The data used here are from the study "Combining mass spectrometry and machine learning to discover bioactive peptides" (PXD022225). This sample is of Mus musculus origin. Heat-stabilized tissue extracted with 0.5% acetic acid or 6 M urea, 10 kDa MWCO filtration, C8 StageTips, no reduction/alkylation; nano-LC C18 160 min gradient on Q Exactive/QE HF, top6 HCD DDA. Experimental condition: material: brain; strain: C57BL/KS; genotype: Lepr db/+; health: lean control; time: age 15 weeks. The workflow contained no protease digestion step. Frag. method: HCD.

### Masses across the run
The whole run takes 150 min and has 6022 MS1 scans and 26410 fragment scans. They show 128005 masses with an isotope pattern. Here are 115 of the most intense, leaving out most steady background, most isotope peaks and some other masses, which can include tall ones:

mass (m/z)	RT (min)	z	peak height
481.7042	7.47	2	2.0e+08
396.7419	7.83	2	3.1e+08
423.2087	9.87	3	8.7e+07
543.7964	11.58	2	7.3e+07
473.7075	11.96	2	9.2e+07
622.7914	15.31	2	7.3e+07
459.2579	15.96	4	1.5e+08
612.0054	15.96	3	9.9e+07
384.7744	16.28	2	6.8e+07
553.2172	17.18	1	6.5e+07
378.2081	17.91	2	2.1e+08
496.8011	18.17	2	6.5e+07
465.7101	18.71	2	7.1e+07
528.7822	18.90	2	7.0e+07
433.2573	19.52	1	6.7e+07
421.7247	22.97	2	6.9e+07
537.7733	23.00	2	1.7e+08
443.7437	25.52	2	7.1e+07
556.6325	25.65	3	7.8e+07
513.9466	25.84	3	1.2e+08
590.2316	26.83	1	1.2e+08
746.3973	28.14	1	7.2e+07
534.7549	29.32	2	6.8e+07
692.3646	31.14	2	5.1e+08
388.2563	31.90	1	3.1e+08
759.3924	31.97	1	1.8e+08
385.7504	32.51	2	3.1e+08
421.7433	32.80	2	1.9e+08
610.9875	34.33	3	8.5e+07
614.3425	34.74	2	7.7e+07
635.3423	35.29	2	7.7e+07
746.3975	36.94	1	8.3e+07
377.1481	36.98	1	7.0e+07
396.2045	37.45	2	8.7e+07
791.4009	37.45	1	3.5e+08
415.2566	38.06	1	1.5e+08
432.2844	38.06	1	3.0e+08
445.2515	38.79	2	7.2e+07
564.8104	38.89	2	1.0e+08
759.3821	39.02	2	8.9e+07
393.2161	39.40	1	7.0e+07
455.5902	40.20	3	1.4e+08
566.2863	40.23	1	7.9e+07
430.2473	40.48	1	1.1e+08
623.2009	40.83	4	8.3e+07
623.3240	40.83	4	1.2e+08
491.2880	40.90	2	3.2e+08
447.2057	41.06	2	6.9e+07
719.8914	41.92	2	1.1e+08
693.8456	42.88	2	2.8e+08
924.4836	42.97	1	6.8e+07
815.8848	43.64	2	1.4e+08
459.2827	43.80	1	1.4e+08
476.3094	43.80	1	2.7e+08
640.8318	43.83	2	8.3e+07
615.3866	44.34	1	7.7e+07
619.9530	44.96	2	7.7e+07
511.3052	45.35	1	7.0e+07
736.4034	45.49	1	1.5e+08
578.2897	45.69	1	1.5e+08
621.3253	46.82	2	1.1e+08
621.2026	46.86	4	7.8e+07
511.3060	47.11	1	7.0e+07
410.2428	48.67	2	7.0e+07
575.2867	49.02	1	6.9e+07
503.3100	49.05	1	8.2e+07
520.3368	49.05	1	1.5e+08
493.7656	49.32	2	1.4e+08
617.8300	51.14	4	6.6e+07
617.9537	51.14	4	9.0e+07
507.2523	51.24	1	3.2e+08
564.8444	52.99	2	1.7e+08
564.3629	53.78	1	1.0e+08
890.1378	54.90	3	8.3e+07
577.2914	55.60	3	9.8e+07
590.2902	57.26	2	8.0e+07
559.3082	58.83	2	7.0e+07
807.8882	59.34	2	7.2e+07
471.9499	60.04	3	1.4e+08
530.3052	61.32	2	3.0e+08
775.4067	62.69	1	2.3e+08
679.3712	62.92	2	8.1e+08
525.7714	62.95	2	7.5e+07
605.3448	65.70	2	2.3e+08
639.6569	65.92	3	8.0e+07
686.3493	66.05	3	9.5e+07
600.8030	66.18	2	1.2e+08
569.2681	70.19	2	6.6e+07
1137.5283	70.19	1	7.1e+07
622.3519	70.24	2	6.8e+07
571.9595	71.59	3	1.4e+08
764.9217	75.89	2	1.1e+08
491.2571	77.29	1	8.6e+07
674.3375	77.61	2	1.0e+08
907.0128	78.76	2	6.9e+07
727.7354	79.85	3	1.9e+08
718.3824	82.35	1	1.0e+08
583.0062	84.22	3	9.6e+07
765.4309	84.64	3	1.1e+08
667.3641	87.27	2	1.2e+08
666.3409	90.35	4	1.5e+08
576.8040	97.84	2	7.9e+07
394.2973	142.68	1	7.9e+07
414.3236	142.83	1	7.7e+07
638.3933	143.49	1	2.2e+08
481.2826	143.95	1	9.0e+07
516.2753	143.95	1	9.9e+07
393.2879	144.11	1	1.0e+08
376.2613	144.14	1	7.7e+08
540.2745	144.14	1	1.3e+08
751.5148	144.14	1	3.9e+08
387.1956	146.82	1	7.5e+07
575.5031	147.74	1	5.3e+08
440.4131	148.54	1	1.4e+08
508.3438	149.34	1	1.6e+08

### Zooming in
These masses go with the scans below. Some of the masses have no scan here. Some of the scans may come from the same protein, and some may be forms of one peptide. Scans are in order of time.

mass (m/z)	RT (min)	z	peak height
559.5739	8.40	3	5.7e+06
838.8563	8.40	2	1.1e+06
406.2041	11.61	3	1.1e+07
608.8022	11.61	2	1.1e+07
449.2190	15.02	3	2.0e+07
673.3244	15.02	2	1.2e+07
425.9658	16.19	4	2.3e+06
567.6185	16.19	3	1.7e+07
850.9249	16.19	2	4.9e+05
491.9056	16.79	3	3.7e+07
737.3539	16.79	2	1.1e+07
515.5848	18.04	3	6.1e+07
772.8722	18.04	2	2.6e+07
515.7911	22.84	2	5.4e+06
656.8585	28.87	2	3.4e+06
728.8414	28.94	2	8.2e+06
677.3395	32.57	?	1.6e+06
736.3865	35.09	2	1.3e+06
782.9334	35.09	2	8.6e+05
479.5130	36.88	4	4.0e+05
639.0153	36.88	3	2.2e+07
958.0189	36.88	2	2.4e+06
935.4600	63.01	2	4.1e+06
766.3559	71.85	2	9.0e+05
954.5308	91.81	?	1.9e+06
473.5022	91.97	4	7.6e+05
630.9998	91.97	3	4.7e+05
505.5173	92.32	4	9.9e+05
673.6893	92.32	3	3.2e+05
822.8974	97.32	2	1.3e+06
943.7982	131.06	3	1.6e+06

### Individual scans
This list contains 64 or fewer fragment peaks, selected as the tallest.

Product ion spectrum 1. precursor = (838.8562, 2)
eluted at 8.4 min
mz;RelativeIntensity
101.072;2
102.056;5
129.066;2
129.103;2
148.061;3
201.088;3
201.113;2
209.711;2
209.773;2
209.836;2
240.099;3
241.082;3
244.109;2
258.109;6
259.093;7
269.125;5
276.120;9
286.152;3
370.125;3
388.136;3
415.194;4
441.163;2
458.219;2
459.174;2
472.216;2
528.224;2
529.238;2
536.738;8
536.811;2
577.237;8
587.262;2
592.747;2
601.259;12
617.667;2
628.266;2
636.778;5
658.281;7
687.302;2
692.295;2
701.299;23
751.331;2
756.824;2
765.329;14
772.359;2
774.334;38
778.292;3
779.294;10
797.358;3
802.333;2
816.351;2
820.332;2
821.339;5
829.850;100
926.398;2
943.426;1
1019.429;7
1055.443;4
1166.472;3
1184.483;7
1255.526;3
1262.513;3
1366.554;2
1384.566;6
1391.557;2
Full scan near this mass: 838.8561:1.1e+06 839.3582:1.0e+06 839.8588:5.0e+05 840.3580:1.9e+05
Plausible peptides:
1. ERENEREEEAEQE, 0.99
From: Neurosecretory protein VGF (Vgf, Q0VGU4)
Peaks accounted for:
  829.850 precursor-H2O++
  774.334 y12++
  701.299 b11++
  765.329 b12++
  601.259 b9++
  276.120 y2+
  536.738 b8++
  1019.429 y8+
  259.093 y2-NH3+
  658.281 b5+
  1184.483 b9-NH3+
  1384.566 b11-NH3+
  258.109 y2-H2O+
  269.125 b2-NH3+
  102.056 a1+
  636.778 b10++
  1055.443 b8-NH3+
  415.194 b3+
  1255.526 b10-NH3+
  148.061 y1+
  388.136 y3-NH3+
  201.088 int. EA
  1262.513 y10+
  797.358 b6-NH3+
  286.152 b2+
  592.747 b9-NH3++
  472.216 b7++
  692.295 b11-H2O++
  1391.557 y11+
  101.072 Imm-Q
  628.266 b10-NH3++
  926.398 b7-NH3+
  459.174 y4-NH3+
  528.224 b8-NH3++
  529.238 b4+
  943.426 b7+

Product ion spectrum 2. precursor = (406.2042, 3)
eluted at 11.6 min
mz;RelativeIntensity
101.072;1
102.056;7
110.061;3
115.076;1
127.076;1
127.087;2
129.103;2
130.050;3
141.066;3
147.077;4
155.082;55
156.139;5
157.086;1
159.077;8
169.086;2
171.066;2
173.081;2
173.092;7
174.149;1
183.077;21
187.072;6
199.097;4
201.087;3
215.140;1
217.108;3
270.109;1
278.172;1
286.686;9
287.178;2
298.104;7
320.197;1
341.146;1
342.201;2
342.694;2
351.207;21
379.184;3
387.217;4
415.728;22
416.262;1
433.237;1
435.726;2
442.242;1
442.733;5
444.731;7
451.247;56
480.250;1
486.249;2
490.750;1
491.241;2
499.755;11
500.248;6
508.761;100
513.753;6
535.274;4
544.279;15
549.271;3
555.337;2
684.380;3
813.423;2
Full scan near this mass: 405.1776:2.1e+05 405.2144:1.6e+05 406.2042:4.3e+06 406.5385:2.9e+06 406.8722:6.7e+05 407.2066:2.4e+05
Plausible peptides:
1. EADAEERRLQ, 0.99
From: Neurosecretory protein VGF (Vgf, Q0VGU4)
Peaks accounted for:
  508.761 y8++
  451.247 y7++
  415.728 y6++
  183.077 b2-H2O+
  351.207 y5++
  544.279 y9++
  499.755 y8-H2O++
  286.686 y4++
  159.077 int. AD-CO
  173.092 a2+
  298.104 b3-H2O+
  102.056 a1+
  500.248 y8-NH3++
  187.072 int. AD
  442.733 y7-NH3++
  535.274 y9-H2O++
  147.077 y1+
  684.380 y5-NH3+
  130.050 y1-NH3+
  201.087 b2+
  813.423 y6-NH3+
  342.694 y5-NH3++
  342.201 y5-H2O++
  555.337 y4-NH3+
  278.172 y4-NH3++
  416.262 y3+
  442.242 y7-H2O++
  101.072 Imm-Q

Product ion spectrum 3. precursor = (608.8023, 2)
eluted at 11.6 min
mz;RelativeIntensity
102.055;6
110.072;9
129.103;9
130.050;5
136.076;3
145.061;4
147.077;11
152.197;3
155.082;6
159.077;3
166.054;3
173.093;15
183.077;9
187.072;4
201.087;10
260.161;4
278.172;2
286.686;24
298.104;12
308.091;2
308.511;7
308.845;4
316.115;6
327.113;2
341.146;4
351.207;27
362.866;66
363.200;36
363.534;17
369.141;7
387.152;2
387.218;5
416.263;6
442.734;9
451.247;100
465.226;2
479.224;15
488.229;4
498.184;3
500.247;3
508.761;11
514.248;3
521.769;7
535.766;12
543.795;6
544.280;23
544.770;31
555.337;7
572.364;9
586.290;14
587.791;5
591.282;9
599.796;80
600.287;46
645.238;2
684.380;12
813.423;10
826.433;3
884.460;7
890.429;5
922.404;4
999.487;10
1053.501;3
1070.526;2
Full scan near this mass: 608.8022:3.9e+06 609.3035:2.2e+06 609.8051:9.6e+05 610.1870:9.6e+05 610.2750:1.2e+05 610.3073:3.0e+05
Same neutral mass as scan 2, at another charge and at about the same time. The peaks in common include scan 2's b2+, y1+, y3+, y5++, y7++, y8++ and y9++.
Plausible peptides:
1. EADAEERRLQ, 0.99
From: Neurosecretory protein VGF (Vgf, Q0VGU4)
Peaks accounted for:
  451.247 y7++
  599.796 precursor-H2O++
  600.287 precursor-NH3++
  351.207 y5++
  544.280 y9++
  479.224 b8++
  173.093 a2+
  535.766 b9++
  684.380 y5-NH3+
  298.104 b3-H2O+
  508.761 y8++
  147.077 y1+
  201.087 b2+
  813.423 y6-NH3+
  999.487 y8-NH3+
  572.364 y4+
  442.734 y7-NH3++
  183.077 b2-H2O+
  369.141 b4-H2O+
  884.460 y7-NH3+
  555.337 y4-NH3+
  102.055 a1+
  316.115 b3+
  416.263 y3+
  130.050 y1-NH3+
  187.072 int. AD
  260.161 y2+
  159.077 int. AD-CO
  500.247 y8-NH3++
  498.184 b5-H2O+
  1053.501 b9-NH3+
  645.238 b6+
  387.152 b4+
  1070.526 b9+

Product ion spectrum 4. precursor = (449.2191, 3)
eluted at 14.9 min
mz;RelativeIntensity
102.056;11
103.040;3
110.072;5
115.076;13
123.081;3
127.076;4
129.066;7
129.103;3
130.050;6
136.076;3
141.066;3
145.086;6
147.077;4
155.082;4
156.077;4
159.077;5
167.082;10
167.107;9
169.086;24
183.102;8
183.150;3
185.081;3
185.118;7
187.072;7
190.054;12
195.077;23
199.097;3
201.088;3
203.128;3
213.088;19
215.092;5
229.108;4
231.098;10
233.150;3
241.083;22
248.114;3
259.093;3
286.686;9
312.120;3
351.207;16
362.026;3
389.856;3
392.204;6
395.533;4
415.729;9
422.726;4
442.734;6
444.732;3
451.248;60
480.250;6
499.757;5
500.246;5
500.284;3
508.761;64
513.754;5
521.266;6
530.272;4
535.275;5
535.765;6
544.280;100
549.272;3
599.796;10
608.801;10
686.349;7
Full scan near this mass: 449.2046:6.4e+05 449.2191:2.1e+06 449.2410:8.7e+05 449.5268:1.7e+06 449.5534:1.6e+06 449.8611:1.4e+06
Compared with scan 2, this peptide measures about 129.04 Da heavier. The peaks in common include that scan's y1+, y4++, y5++, y6++, y7++, y8++ and y9++.
Plausible peptides:
1. EEADAEERRLQ, 0.99
From: Neurosecretory protein VGF (Vgf, Q0VGU4)
Peaks accounted for:
  544.280 y9++
  508.761 y8++
  451.248 y7++
  241.083 b2-H2O+
  351.207 y5++
  102.056 a1+
  231.098 a2+
  608.801 y10++
  599.796 y10-H2O++
  286.686 y4++
  415.729 y6++
  129.066 y1-H2O+
  187.072 int. AD
  130.050 y1-NH3+
  535.765 y9-NH3++
  442.734 y7-NH3++
  535.275 y9-H2O++
  499.757 y8-H2O++
  500.246 y8-NH3++
  159.077 int. AD-CO
  147.077 y1+
  312.120 b3-H2O+
  259.093 b2+
  201.088 int. EA

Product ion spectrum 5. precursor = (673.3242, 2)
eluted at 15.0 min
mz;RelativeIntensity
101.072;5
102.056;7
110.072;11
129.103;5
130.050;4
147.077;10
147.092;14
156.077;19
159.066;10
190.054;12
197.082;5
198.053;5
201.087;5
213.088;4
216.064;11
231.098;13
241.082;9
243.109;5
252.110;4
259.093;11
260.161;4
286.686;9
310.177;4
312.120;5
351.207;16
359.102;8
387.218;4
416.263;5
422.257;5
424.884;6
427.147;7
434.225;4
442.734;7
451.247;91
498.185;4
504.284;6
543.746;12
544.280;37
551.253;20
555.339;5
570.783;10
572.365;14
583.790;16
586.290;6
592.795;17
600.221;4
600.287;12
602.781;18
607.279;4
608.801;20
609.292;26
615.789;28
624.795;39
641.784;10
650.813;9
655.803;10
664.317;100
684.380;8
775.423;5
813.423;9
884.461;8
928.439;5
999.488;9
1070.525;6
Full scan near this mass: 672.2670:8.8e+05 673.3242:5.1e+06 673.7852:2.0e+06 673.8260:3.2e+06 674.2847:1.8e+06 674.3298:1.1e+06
The same neutral mass as scan 4, at another charge and at about the same time. Recurring here: scan 4's b2+, y1+, y5++, y7++, y9++ and y10++.
Plausible peptides:
1. EEADAEERRLQ, 0.99
From: Neurosecretory protein VGF (Vgf, Q0VGU4)
Peaks accounted for:
  664.317 precursor-H2O++
  451.247 y7++
  544.280 y9++
  608.801 y10++
  351.207 y5++
  572.365 y4+
  231.098 a2+
  600.287 b10++
  543.746 b9++
  259.093 b2+
  147.077 y1+
  241.082 b2-H2O+
  999.488 y8-NH3+
  813.423 y6-NH3+
  684.380 y5-NH3+
  884.461 y7-NH3+
  442.734 y7-NH3++
  102.056 a1+
  427.147 b4-H2O+
  1070.525 y9-NH3+
  416.263 y3+
  312.120 b3-H2O+
  555.339 y4-NH3+
  101.072 Imm-Q
  201.087 int. EA
  498.185 b5-H2O+
  130.050 y1-NH3+
  260.161 y2+

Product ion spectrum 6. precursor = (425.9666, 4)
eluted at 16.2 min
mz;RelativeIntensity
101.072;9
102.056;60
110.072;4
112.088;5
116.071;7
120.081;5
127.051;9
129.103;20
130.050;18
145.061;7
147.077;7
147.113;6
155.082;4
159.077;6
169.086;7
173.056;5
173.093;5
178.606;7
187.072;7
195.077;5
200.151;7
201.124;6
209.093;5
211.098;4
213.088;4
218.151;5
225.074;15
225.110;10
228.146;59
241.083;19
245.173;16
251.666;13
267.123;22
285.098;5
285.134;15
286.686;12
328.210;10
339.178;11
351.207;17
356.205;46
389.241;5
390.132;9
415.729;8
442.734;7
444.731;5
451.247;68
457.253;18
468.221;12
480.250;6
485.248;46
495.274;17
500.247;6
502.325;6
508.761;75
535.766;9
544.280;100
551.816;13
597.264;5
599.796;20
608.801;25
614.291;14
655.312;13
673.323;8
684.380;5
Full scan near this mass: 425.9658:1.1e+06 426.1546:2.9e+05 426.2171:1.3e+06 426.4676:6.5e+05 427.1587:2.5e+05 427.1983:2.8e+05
Compared with scan 4, the neutral mass is about 355.20 Da heavier. The peaks in common include scan 4's y1+, y4++, y5++, y6++, y7++, y8++, y9++ and y10++. Shifted by that mass: that scan's b2+ to 614.291 (b5+ here).
Plausible peptides:
1. RAQEEADAEERRLQ, 0.99
From: Neurosecretory protein VGF (Vgf, Q0VGU4)
Peaks accounted for:
  544.280 y9++
  508.761 y8++
  451.247 y7++
  102.056 Imm-E
  228.146 b2+
  356.205 b3+
  485.248 b4+
  608.801 y10++
  599.796 y10-H2O++
  130.050 y1-NH3+
  457.253 a4+
  351.207 y5++
  614.291 b5+
  286.686 y4++
  468.221 b4-NH3+
  339.178 b3-NH3+
  328.210 a3+
  101.072 Imm-Q
  535.766 y9-NH3++
  415.729 y6++
  673.323 y11++
  147.077 y1+
  187.072 int. AD
  200.151 a2+
  178.606 b3++
  442.734 y7-NH3++
  159.077 int. AD-CO
  500.247 y8-NH3++
  597.264 b5-NH3+
  684.380 y5-NH3+
  112.088 Imm-R-NH3

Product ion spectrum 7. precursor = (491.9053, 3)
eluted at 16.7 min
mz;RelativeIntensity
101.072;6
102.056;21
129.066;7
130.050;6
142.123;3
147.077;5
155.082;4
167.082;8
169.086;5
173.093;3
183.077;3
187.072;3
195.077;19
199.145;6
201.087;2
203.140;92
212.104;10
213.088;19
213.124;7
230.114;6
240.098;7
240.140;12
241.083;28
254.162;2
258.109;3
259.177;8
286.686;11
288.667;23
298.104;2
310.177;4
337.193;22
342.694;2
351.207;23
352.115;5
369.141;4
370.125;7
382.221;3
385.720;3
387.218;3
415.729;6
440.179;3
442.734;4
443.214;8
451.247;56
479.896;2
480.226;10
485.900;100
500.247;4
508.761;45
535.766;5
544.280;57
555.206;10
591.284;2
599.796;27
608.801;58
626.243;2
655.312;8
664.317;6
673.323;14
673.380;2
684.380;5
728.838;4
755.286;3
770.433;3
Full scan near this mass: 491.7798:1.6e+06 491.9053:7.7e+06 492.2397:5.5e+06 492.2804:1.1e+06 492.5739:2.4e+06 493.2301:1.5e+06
Relative to scan 4, the neutral mass is about 128.06 Da heavier. Shared peaks include that scan's y1+, y4++, y5++, y6++, y7++, y8++, y9++ and y10++.
Plausible peptides:
1. QEEADAEERRLQ, 0.99
From: Neurosecretory protein VGF (Vgf, Q0VGU4)
Peaks accounted for:
  485.900 precursor-H2O+++
  608.801 y10++
  544.280 y9++
  451.247 y7++
  508.761 y8++
  241.083 b2-NH3+
  599.796 y10-H2O++
  351.207 y5++
  102.056 Imm-E
  673.323 y11++
  286.686 y4++
  555.206 b5-H2O+
  655.312 b11-H2O++
  129.066 y1-H2O+
  240.098 b2-H2O+
  370.125 b3-NH3+
  664.317 b11++
  101.072 a1+
  230.114 a2+
  415.729 y6++
  130.050 y1-NH3+
  147.077 y1+
  535.766 y9-NH3++
  684.380 y5-NH3+
  500.247 y8-NH3++
  369.141 b3-H2O+
  442.734 y7-NH3++
  755.286 b7-H2O+
  183.077 int. EA-H2O
  258.109 b2+
  173.093 int. EA-CO
  440.179 b4-H2O+
  187.072 int. AD
  201.087 int. EA
  626.243 b6-H2O+
  342.694 y5-NH3++

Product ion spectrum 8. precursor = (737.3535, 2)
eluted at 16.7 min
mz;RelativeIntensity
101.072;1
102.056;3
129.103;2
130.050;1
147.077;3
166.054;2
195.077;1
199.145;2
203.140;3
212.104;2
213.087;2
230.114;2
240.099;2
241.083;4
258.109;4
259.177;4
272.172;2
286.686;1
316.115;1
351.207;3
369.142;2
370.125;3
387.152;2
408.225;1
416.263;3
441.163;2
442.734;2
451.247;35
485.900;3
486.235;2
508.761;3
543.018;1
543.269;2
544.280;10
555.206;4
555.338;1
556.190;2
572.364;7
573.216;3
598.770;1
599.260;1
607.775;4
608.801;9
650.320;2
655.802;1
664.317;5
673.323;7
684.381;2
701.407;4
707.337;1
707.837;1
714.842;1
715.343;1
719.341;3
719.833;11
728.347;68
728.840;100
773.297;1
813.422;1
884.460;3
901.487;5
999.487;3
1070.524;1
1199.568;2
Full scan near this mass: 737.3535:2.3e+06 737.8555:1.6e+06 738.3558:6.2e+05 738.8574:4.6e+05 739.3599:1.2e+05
The same neutral mass as scan 7, in a different charge state and at about the same time. Recurring here: that scan's b2+, b11++, y1+, y7++, y8++, y9++, y10++ and y11++.
Plausible peptides:
1. QEEADAEERRLQ, 0.99
From: Neurosecretory protein VGF (Vgf, Q0VGU4)
Peaks accounted for:
  728.840 precursor-NH3++
  728.347 precursor-H2O++
  451.247 y7++
  544.280 y9++
  608.801 y10++
  673.323 y11++
  572.364 y4+
  901.487 y7+
  664.317 b11++
  258.109 b2+
  555.206 b5-H2O+
  241.083 b2-NH3+
  701.407 y5+
  607.775 b10++
  370.125 b3-NH3+
  999.487 y8-NH3+
  884.460 y7-NH3+
  573.216 b5+
  147.077 y1+
  102.056 Imm-E
  508.761 y8++
  416.263 y3+
  442.734 y7-NH3++
  684.381 y5-NH3+
  230.114 a2+
  1199.568 y10-NH3+
  240.099 b2-H2O+
  556.190 b5-NH3+
  441.163 b4-NH3+
  486.235 int. AEER
  369.142 b3-H2O+
  387.152 b3+
  130.050 y1-NH3+
  655.802 b11-NH3++
  813.422 y6-NH3+
  773.297 b7+
  316.115 int. EAD
  598.770 b10-H2O++
  1070.524 y9-NH3+
  599.260 b10-NH3++
  555.338 y4-NH3+
  101.072 a1+

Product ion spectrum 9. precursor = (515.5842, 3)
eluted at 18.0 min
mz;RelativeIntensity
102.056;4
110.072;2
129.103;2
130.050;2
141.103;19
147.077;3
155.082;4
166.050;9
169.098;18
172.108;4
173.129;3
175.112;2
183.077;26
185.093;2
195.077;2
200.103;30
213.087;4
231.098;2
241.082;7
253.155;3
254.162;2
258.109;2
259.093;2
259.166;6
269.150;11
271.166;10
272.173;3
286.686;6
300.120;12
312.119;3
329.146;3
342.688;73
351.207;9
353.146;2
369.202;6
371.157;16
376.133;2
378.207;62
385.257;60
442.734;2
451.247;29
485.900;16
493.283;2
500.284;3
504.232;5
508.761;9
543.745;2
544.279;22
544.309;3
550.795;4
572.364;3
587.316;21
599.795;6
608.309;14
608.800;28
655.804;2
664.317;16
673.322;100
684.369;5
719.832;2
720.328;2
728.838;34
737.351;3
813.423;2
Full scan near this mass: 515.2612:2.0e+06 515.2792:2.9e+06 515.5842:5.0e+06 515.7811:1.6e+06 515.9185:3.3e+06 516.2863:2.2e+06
Relative to scan 7, this peptide measures about 71.04 Da heavier. Recurring here: scan 7's y1+, y4++, y5++, y7++, y8++, y9++, y10++ and y11++. Moved by the same mass: that scan's b2+ to 329.146 (b3+ here).
Plausible peptides:
1. AQEEADAEERRLQ, 0.99
From: Neurosecretory protein VGF (Vgf, Q0VGU4)
Peaks accounted for:
  673.322 y11++
  728.838 y12-NH3++
  200.103 b2+
  451.247 y7++
  608.800 y10++
  183.077 b2-NH3+
  544.279 y9++
  664.317 y11-H2O++
  508.761 y8++
  351.207 y5++
  241.082 int. EE-H2O
  599.795 y10-H2O++
  286.686 y4++
  172.108 a2+
  102.056 Imm-E
  737.351 y12++
  147.077 y1+
  572.364 y4+
  312.119 b3-NH3+
  329.146 b3+
  813.423 y6-NH3+
  259.093 int. EE
  442.734 y7-NH3++
  231.098 int. EE-CO
  130.050 y1-NH3+
  258.109 int. QE

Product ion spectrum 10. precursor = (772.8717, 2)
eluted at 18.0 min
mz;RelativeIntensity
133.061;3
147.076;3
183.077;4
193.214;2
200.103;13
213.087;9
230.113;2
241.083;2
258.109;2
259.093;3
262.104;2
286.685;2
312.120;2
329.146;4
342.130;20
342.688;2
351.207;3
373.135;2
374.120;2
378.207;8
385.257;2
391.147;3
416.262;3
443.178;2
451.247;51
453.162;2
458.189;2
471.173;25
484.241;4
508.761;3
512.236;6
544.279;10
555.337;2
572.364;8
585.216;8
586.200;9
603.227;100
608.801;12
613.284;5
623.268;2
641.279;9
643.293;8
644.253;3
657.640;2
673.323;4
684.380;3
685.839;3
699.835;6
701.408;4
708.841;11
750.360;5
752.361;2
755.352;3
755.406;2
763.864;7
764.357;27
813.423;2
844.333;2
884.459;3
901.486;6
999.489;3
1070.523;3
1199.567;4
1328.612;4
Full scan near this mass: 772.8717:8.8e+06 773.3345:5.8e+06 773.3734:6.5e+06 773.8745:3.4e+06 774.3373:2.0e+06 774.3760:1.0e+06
Same neutral mass as scan 9, at another charge and at about the same time. The peaks in common include scan 9's b3+, y1+, y4+, y7++, y8++, y9++, y10++ and y11++.
Plausible peptides:
1. AQEEADAEERRLQ, 0.99
From: Neurosecretory protein VGF (Vgf, Q0VGU4)
Peaks accounted for:
  451.247 y7++
  764.357 precursor-NH3++
  200.103 b2+
  608.801 y10++
  544.279 y9++
  572.364 y4+
  643.293 b11++
  763.864 precursor-H2O++
  901.486 y7+
  699.835 b12++
  183.077 b2-NH3+
  1328.612 y11-NH3+
  1199.567 y10-NH3+
  701.408 y5+
  329.146 b3+
  673.323 y11++
  644.253 b6+
  259.093 int. EE
  884.459 y7-NH3+
  508.761 y8++
  1070.523 y9-NH3+
  999.489 y8-NH3+
  416.262 y3+
  684.380 y5-NH3+
  147.076 y1+
  241.083 int. EE-H2O
  813.423 y6-NH3+
  555.337 y4-NH3+
  458.189 b4+
  312.120 b3-NH3+
  258.109 int. QE
  844.333 b8+
  230.113 int. QE-CO

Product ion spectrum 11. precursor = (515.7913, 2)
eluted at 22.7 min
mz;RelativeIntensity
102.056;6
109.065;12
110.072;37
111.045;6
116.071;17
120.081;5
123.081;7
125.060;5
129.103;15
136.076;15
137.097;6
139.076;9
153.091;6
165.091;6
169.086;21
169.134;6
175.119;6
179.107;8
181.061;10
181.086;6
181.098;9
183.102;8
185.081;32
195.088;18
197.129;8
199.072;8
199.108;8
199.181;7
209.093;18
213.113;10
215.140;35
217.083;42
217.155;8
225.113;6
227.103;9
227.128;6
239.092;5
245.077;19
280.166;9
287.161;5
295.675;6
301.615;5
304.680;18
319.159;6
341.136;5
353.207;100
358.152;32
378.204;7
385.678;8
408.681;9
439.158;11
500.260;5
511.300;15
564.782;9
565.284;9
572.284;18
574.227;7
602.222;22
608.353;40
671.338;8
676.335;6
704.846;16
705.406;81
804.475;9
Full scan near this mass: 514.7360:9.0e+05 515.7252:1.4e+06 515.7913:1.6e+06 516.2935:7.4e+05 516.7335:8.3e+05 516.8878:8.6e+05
Plausible peptides:
1. EPVPPPRAAP, 0.95
From: Neurosecretory protein VGF (Vgf, Q0VGU4)
Peaks accounted for:
  353.207 y7++
  705.406 y7+
  608.353 y6+
  209.093 b2-H2O+
  304.680 y6++
  116.071 y1+
  511.300 y5+
  804.475 y8+
  227.103 b2+
  199.108 a2+
  102.056 a1+

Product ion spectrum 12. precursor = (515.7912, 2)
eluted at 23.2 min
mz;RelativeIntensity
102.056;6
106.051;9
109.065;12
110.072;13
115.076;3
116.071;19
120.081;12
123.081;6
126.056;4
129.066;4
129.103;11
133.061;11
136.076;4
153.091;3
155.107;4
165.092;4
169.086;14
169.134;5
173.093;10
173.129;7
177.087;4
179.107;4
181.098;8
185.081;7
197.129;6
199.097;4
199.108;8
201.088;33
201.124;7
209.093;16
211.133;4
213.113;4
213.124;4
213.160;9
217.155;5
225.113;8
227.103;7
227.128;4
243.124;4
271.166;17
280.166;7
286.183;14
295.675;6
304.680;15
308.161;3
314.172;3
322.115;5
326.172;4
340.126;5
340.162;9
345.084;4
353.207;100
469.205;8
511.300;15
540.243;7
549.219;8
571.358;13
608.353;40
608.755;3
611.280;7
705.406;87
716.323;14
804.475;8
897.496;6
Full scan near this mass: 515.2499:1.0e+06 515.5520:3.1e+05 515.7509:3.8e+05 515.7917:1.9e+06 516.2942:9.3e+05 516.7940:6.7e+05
The same precursor as scan 11. Recurring here: that scan's b2+, y1+, y5+, y6+, y6++, y7+, y7++ and y8+.
Plausible peptides:
1. EPVPPPRAAP, 0.95
From: Neurosecretory protein VGF (Vgf, Q0VGU4)
Peaks accounted for:
  353.207 y7++
  705.406 y7+
  608.353 y6+
  116.071 y1+
  209.093 b2-H2O+
  304.680 y6++
  511.300 y5+
  199.108 a2+
  804.475 y8+
  227.103 b2+
  102.056 a1+
  197.129 int. PV
  897.496 b9-H2O+
  169.134 int. PV-CO
  326.172 b3+
  308.161 b3-H2O+

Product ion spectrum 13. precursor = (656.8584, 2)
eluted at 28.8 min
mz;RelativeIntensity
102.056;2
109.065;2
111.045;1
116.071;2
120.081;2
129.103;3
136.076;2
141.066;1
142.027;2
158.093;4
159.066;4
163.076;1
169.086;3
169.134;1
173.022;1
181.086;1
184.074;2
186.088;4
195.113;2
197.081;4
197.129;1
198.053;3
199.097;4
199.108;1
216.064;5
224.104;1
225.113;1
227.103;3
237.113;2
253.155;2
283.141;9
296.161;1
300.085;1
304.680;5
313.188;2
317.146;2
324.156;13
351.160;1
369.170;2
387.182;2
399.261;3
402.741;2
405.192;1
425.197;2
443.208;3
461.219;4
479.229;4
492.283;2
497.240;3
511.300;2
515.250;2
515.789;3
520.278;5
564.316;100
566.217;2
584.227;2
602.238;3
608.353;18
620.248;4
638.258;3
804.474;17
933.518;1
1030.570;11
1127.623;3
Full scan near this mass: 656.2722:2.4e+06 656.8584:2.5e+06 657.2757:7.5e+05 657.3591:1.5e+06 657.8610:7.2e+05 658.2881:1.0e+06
Plausible peptides:
1. NAPPEPVPPPRAA, 0.99
From: Neurosecretory protein VGF (Vgf, Q0VGU4)
Peaks accounted for:
  564.316 y11++
  608.353 y6+
  804.474 y8+
  324.156 int. PPE
  1030.570 y10+
  283.141 b3+
  304.680 y6++
  520.278 int. PPEPV
  158.093 a2+
  186.088 b2+
  1127.623 y11+
  515.789 y10++
  227.103 int. PE
  195.113 int. PP
  102.056 Imm-E
  402.741 y8++
  511.300 y5+
  933.518 y9+
  197.129 int. PV
  199.108 int. PE-CO
  169.134 int. PV-CO

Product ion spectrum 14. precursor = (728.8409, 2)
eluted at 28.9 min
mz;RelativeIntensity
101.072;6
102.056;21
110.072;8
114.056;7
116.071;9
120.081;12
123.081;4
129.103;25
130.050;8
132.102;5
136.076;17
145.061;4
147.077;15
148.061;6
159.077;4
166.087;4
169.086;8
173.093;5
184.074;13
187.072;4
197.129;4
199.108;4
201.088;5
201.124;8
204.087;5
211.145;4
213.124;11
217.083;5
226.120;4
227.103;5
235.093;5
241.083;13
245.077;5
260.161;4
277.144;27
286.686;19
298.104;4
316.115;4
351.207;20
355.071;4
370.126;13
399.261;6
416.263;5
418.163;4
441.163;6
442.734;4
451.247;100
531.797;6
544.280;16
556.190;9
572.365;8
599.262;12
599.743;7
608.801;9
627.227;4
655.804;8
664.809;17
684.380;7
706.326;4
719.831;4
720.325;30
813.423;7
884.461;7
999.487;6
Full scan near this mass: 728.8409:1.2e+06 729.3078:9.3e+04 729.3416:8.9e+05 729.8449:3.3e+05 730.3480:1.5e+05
Against scan 8, this peptide measures about 17.03 Da lighter. Shared peaks include scan 8's y1+, y3+, y4+, y7++, y9++ and y10++. Moved by the same mass, divided by the ion's charge: that scan's b2+ to 241.083, b3+ to 370.126, b5+ to 556.190, b10++ to 599.262, b11++ to 655.804.
Plausible peptides:
1. [Gln->pyro-Glu]-QEEADAEERRLQ, 0.99
From: Neurosecretory protein VGF (Vgf, Q0VGU4)
Peaks accounted for:
  451.247 y7++
  720.325 precursor-NH3++
  102.056 Imm-E
  664.809 y11-NH3++
  544.280 y9++
  147.077 y1+
  370.126 b3+
  241.083 b2+
  599.262 b10++
  608.801 y10++
  556.190 b5+
  655.804 b11++
  572.365 y4+
  130.050 y1-NH3+
  684.380 y5-NH3+
  813.423 y6-NH3+
  884.461 y7-NH3+
  999.487 y8-NH3+
  441.163 b4+
  101.072 Imm-Q
  201.088 int. EA
  173.093 int. EA-CO
  416.263 y3+
  719.831 precursor-H2O++
  159.077 int. AD-CO
  187.072 int. AD
  442.734 y7-NH3++
  316.115 int. EAD
  627.227 b6+
  260.161 y2+
  298.104 int. EAD-H2O

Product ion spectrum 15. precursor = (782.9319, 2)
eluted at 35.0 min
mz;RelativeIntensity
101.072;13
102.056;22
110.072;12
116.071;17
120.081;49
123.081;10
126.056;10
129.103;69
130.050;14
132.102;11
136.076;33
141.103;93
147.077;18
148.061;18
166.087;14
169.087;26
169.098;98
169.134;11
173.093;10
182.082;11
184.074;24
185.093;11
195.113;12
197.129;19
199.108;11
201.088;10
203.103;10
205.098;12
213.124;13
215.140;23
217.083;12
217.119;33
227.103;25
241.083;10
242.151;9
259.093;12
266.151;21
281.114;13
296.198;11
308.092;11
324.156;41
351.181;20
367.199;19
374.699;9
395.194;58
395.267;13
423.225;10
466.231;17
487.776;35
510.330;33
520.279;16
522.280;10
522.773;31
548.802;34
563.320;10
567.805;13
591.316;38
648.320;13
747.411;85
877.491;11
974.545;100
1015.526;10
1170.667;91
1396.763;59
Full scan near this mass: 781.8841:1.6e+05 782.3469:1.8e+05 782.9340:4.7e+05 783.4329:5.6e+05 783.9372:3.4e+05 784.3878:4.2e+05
Plausible peptides:
1. APPEPVPPPRAAPAPT, 0.90
From: Neurosecretory protein VGF (Vgf, Q0VGU4)
Peaks accounted for:
  974.545 y10+
  169.098 b2+
  141.103 a2+
  1170.667 y12+
  747.411 y15++
  1396.763 y14+
  395.194 b4+
  324.156 int. PPE
  591.316 b6+
  487.776 y10++
  217.119 y2+
  227.103 int. PE
  102.056 y1-H2O+
  266.151 b3+
  197.129 int. PV
  367.199 y4-H2O+
  520.279 int. PPEPV
  195.113 int. PP
  169.134 int. PV-CO
  877.491 y9+
  199.108 y2-H2O+
  563.320 a6+
  423.225 int. PEPV

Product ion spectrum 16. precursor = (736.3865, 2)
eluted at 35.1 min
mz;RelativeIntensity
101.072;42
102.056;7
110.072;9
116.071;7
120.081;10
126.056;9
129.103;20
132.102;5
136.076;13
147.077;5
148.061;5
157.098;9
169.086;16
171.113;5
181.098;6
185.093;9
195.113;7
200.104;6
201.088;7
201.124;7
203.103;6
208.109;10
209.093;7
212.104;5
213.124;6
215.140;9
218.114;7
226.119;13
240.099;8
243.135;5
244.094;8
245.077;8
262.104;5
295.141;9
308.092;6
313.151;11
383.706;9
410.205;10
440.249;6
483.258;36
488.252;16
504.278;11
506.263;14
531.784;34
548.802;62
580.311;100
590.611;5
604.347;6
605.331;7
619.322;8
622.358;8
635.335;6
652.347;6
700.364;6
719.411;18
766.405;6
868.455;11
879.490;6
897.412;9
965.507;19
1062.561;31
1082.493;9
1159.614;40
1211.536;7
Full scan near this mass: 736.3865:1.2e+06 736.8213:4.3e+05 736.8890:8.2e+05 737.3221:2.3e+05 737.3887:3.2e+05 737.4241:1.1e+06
Plausible peptides:
1. SPQPPPPAPARDEL, 0.99
From: Neurosecretory protein VGF (Vgf, Q0VGU4)
Peaks accounted for:
  580.311 y11++
  548.802 b11++
  101.072 Imm-Q
  1159.614 y11+
  483.258 y9++
  531.784 y10++
  1062.561 y10+
  965.507 y9+
  226.119 int. PQ
  868.455 y8+
  313.151 b3+
  410.205 b4+
  295.141 b3-H2O+
  157.098 a2+
  185.093 b2+
  245.077 int. DE
  102.056 Imm-E
  195.113 int. PP
  700.364 y6+
  635.335 y12-H2O++
  243.135 y2-H2O+
  132.102 y1+

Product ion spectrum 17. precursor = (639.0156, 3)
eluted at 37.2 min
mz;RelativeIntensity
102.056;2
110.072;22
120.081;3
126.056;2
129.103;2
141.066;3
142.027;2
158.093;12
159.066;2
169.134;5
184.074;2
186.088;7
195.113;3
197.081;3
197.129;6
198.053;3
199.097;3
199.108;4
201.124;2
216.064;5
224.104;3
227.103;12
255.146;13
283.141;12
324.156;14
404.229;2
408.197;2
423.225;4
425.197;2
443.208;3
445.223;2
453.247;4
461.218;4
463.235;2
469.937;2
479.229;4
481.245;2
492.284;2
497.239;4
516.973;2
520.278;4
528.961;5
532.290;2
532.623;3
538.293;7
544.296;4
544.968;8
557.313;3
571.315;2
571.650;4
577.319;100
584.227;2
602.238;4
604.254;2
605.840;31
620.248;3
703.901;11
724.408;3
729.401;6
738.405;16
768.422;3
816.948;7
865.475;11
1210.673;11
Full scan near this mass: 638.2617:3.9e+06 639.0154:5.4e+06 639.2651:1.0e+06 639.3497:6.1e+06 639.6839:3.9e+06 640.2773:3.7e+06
Relative to scan 13, the neutral mass is about 602.32 Da heavier. The peaks in common include that scan's b2+ and b3+. Shifted by that mass, divided by the ion's charge: scan 13's y6+ to 1210.673 (y12+ here), y6++ to 605.840 (y12++ here), y8++ to 703.901 (y14++ here), y10++ to 816.948 (y16++ here), y11++ to 865.475 (y17++ here).
Plausible peptides:
1. NAPPEPVPPPRAAPAPTHV, 0.90
From: Neurosecretory protein VGF (Vgf, Q0VGU4)
Peaks accounted for:
  577.319 y17+++
  605.840 y12++
  110.072 Imm-H
  324.156 int. PPE
  255.146 y2+
  158.093 a2+
  283.141 b3+
  703.901 y14++
  865.475 y17++
  1210.673 y12+
  544.968 y16+++
  186.088 b2+
  816.948 y16++
  453.247 y4+
  423.225 int. PEPV
  520.278 int. PPEPV
  768.422 y15++
  557.313 y11++
  102.056 Imm-E

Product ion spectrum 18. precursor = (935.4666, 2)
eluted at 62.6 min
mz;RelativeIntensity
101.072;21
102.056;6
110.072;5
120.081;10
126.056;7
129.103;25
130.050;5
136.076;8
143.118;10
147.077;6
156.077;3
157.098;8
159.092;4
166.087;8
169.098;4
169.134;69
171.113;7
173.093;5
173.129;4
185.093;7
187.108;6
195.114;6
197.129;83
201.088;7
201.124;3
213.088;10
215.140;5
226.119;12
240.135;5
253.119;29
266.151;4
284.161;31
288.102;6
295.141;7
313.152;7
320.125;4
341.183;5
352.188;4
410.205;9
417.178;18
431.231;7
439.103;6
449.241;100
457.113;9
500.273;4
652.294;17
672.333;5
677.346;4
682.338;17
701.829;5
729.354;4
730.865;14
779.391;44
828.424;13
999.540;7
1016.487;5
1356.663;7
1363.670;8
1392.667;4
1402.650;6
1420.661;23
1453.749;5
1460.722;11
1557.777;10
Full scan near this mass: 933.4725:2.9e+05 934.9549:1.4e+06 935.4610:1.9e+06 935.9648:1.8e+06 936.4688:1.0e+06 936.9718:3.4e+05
Against scan 16, the neutral mass is about 398.16 Da heavier. Shared peaks include scan 16's b2+, b3+ and b4+. Shifted by that mass, divided by the ion's charge: that scan's y9+ to 1363.670 (y12+ here), y9++ to 682.338 (y12++ here), y10+ to 1460.722 (y13+ here), y10++ to 730.865 (y13++ here), y11+ to 1557.777 (y14+ here).
Plausible peptides:
1. SPQPPPPAPARDELPDW, 0.90
From: Neurosecretory protein VGF (Vgf, Q0VGU4)
Peaks accounted for:
  779.391 y14++
  101.072 Imm-Q
  417.178 y3+
  682.338 y12++
  730.865 y13++
  1460.722 y13+
  1557.777 y14+
  410.205 b4+
  1363.670 y12+
  157.098 a2+
  185.093 b2+
  313.152 b3+
  295.141 b3-H2O+
  102.056 Imm-E
  1453.749 b14+
  240.135 int. APA
  266.151 int. PPA
  320.125 y2+
  159.092 Imm-W

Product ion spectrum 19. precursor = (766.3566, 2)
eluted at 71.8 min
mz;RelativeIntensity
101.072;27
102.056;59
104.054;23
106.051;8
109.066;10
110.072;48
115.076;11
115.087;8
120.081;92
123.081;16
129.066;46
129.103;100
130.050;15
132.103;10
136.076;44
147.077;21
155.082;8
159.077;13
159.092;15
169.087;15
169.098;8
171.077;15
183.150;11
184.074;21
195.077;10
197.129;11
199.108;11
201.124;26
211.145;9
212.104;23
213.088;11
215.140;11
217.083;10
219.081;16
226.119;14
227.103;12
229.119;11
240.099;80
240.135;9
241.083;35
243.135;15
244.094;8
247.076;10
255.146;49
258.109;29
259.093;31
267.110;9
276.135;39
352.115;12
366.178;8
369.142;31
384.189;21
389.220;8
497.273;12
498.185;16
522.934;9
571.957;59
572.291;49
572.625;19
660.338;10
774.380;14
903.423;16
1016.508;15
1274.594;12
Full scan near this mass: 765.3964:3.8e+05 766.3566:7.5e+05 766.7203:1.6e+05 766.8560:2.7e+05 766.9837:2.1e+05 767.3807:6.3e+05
Plausible peptides:
1. EQEELENYIEHV, 0.99
From: Neurosecretory protein VGF (Vgf, Q0VGU4)
Peaks accounted for:
  240.099 b2-H2O+
  102.056 a1+
  255.146 y2+
  110.072 Imm-H
  136.076 Imm-Y
  241.083 b2-NH3+
  369.142 b3-H2O+
  258.109 b2+
  101.072 Imm-Q
  384.189 y3+
  498.185 b4-H2O+
  903.423 y7+
  1016.508 y8+
  774.380 y6+
  497.273 y4+
  1274.594 y10+
  660.338 y5+
  366.178 y3-H2O+

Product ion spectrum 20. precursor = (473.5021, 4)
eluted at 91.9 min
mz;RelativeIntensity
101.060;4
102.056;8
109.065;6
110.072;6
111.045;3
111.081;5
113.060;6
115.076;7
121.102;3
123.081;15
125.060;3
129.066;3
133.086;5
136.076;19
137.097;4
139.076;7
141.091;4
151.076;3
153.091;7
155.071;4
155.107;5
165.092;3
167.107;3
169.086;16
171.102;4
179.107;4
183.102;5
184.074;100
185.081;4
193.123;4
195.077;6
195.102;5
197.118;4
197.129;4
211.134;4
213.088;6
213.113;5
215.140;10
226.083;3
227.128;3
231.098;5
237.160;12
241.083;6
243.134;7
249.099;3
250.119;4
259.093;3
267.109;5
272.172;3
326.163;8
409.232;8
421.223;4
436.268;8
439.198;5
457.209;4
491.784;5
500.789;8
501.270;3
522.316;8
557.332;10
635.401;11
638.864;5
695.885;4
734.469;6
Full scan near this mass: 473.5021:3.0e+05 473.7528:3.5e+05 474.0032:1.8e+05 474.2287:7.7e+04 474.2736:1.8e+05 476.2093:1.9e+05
Plausible peptides:
1. EELENYIEHVLLHRP, 0.99
From: Neurosecretory protein VGF (Vgf, Q0VGU4)
Peaks accounted for:
  136.076 Imm-Y
  635.401 y5+
  557.332 y9++
  102.056 a1+
  409.232 y3+
  500.789 y8++
  436.268 y7++
  522.316 y4+
  110.072 Imm-H
  241.083 b2-H2O+
  734.469 y6+
  638.864 y10++
  491.784 y8-H2O++
  231.098 a2+
  695.885 y11++
  272.172 y2+
  259.093 b2+

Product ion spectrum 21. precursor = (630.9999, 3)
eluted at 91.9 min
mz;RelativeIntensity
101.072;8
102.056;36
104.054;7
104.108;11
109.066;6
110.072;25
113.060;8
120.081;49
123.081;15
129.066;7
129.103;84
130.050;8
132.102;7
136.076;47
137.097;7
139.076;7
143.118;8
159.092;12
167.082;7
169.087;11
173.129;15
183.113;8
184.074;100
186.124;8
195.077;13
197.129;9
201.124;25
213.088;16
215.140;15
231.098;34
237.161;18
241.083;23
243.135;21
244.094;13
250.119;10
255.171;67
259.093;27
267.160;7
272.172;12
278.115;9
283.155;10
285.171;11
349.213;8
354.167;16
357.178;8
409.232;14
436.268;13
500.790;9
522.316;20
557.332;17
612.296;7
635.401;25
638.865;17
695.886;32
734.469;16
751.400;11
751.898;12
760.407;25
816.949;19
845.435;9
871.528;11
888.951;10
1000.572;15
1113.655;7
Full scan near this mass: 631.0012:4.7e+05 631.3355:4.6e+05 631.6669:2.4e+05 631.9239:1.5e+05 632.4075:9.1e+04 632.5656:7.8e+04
Same neutral mass as scan 20, at another charge and at about the same time. Shared peaks include that scan's y4+, y5+, y6+, y7++, y8++, y9++, y10++ and y11++.
Plausible peptides:
1. EELENYIEHVLLHRP, 0.99
From: Neurosecretory protein VGF (Vgf, Q0VGU4)
Peaks accounted for:
  136.076 Imm-Y
  102.056 a1+
  231.098 a2+
  695.886 y11++
  259.093 b2+
  760.407 y12++
  110.072 Imm-H
  635.401 y5+
  241.083 b2-H2O+
  243.135 int. EL
  522.316 y4+
  816.949 y13++
  638.865 y10++
  557.332 y9++
  734.469 y6+
  354.167 b3-H2O+
  215.140 int. EL-CO
  1000.572 y8+
  409.232 y3+
  244.094 int. EN
  436.268 y7++
  751.898 y12-NH3++
  272.172 y2+
  871.528 y7+
  751.400 y12-H2O++
  250.119 int. NY-CO
  500.790 y8++
  278.115 int. NY
  357.178 int. LEN
  1113.655 y9+

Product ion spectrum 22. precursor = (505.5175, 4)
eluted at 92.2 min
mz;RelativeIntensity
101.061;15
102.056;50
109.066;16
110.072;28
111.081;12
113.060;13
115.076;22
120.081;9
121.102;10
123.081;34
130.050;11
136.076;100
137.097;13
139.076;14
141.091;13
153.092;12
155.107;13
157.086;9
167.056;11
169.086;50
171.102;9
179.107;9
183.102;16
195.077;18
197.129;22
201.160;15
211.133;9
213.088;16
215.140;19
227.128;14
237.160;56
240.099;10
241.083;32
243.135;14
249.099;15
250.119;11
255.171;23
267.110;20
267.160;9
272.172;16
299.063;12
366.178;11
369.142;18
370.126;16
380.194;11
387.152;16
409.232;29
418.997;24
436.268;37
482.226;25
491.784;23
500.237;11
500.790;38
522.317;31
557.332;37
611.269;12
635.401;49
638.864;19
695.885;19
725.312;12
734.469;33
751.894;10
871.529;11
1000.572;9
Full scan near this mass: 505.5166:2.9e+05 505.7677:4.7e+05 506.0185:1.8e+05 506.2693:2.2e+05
Against scan 20, the neutral mass is about 128.06 Da heavier. Recurring here: scan 20's y4+, y5+, y6+, y7++, y8++, y9++, y10++ and y11++. Shifted by that mass: that scan's b2+ to 387.152 (b3+ here).
Plausible peptides:
1. QEELENYIEHVLLHRP, 0.99
From: Neurosecretory protein VGF (Vgf, Q0VGU4)
Peaks accounted for:
  136.076 Imm-Y
  102.056 Imm-E
  635.401 y5+
  500.790 y8++
  557.332 y9++
  436.268 y7++
  734.469 y6+
  241.083 b2-NH3+
  522.317 y4+
  409.232 y3+
  110.072 Imm-H
  482.226 b4-H2O+
  491.784 y8-H2O++
  267.110 int. EH
  695.885 y11++
  638.864 y10++
  215.140 int. EL-CO
  369.142 b3-H2O+
  370.126 b3-NH3+
  272.172 y2+
  387.152 b3+
  249.099 int. EH-H2O
  243.135 int. EL
  611.269 b5-H2O+
  725.312 b6-H2O+
  366.178 int. EHV
  871.529 y7+
  380.194 int. IEH
  500.237 b4+
  240.099 b2-H2O+
  751.894 y12-NH3++
  1000.572 y8+

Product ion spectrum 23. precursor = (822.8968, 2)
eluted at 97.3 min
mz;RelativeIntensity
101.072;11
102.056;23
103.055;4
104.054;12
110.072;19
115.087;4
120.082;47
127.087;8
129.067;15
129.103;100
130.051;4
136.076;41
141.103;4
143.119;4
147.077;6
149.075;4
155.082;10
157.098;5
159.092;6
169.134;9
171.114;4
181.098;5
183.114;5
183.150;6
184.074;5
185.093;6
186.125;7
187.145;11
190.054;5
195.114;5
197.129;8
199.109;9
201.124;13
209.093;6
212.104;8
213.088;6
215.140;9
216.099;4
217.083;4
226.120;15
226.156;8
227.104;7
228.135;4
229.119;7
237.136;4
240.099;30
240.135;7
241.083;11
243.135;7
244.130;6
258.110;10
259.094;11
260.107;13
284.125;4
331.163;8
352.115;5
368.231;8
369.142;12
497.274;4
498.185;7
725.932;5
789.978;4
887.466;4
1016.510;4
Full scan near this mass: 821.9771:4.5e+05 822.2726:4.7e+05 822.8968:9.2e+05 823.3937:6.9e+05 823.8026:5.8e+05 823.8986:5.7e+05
Against scan 19, the neutral mass is about 113.08 Da heavier. Shared peaks include that scan's b2+. Shifted by that mass: that scan's y2+ to 368.231 (y3+ here), y3+ to 497.274 (y4+ here), y6+ to 887.466 (y7+ here), y7+ to 1016.510 (y8+ here).
Plausible peptides:
1. EQEELENYIEHVL, 0.90
From: Neurosecretory protein VGF (Vgf, Q0VGU4)
Peaks accounted for:
  136.076 Imm-Y
  240.099 b2-H2O+
  102.056 a1+
  110.072 Imm-H
  369.142 b3-H2O+
  101.072 Imm-Q
  241.083 b2-NH3+
  258.110 b2+
  368.231 y3+
  498.185 b4-H2O+
  1016.510 y8+
  497.274 y4+
  887.466 y7+

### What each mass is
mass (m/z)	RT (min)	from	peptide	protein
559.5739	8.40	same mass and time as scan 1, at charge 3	ERENEREEEAEQE	Vgf
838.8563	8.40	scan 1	ERENEREEEAEQE	Vgf
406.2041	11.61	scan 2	EADAEERRLQ	Vgf
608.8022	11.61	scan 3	EADAEERRLQ	Vgf
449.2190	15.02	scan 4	EEADAEERRLQ	Vgf
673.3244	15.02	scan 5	EEADAEERRLQ	Vgf
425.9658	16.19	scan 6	RAQEEADAEERRLQ	Vgf
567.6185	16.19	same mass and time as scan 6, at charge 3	RAQEEADAEERRLQ	Vgf
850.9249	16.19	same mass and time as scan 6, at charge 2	RAQEEADAEERRLQ	Vgf
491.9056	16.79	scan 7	QEEADAEERRLQ	Vgf
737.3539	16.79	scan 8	QEEADAEERRLQ	Vgf
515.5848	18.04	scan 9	AQEEADAEERRLQ	Vgf
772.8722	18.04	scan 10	AQEEADAEERRLQ	Vgf
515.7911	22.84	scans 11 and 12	EPVPPPRAAP	Vgf
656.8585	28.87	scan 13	NAPPEPVPPPRAA	Vgf
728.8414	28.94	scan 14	[Gln->pyro-Glu]-QEEADAEERRLQ	Vgf
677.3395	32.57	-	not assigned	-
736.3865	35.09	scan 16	SPQPPPPAPARDEL	Vgf
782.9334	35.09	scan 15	APPEPVPPPRAAPAPT	Vgf
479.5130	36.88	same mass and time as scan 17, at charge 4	NAPPEPVPPPRAAPAPTHV	Vgf
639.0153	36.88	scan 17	NAPPEPVPPPRAAPAPTHV	Vgf
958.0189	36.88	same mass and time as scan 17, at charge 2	NAPPEPVPPPRAAPAPTHV	Vgf
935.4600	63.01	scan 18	SPQPPPPAPARDELPDW	Vgf
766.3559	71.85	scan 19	EQEELENYIEHV	Vgf
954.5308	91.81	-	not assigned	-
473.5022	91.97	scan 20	EELENYIEHVLLHRP	Vgf
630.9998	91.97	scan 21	EELENYIEHVLLHRP	Vgf
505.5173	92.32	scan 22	QEELENYIEHVLLHRP	Vgf
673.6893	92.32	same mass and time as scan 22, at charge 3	QEELENYIEHVLLHRP	Vgf
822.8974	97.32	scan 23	EQEELENYIEHVL	Vgf
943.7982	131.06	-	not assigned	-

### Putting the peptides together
- Scans 1, 2, 3, 4, 5, 6, 7, 8, 9, 10, 11, 12, 13, 14, 15, 16, 17, 18, 19, 20, 21, 22 and 23: 16 peptides of Neurosecretory protein VGF (Vgf, Q0VGU4). These scans cover residues 360-372, 489-507, 509-525 and 587-617 of its 617 residues.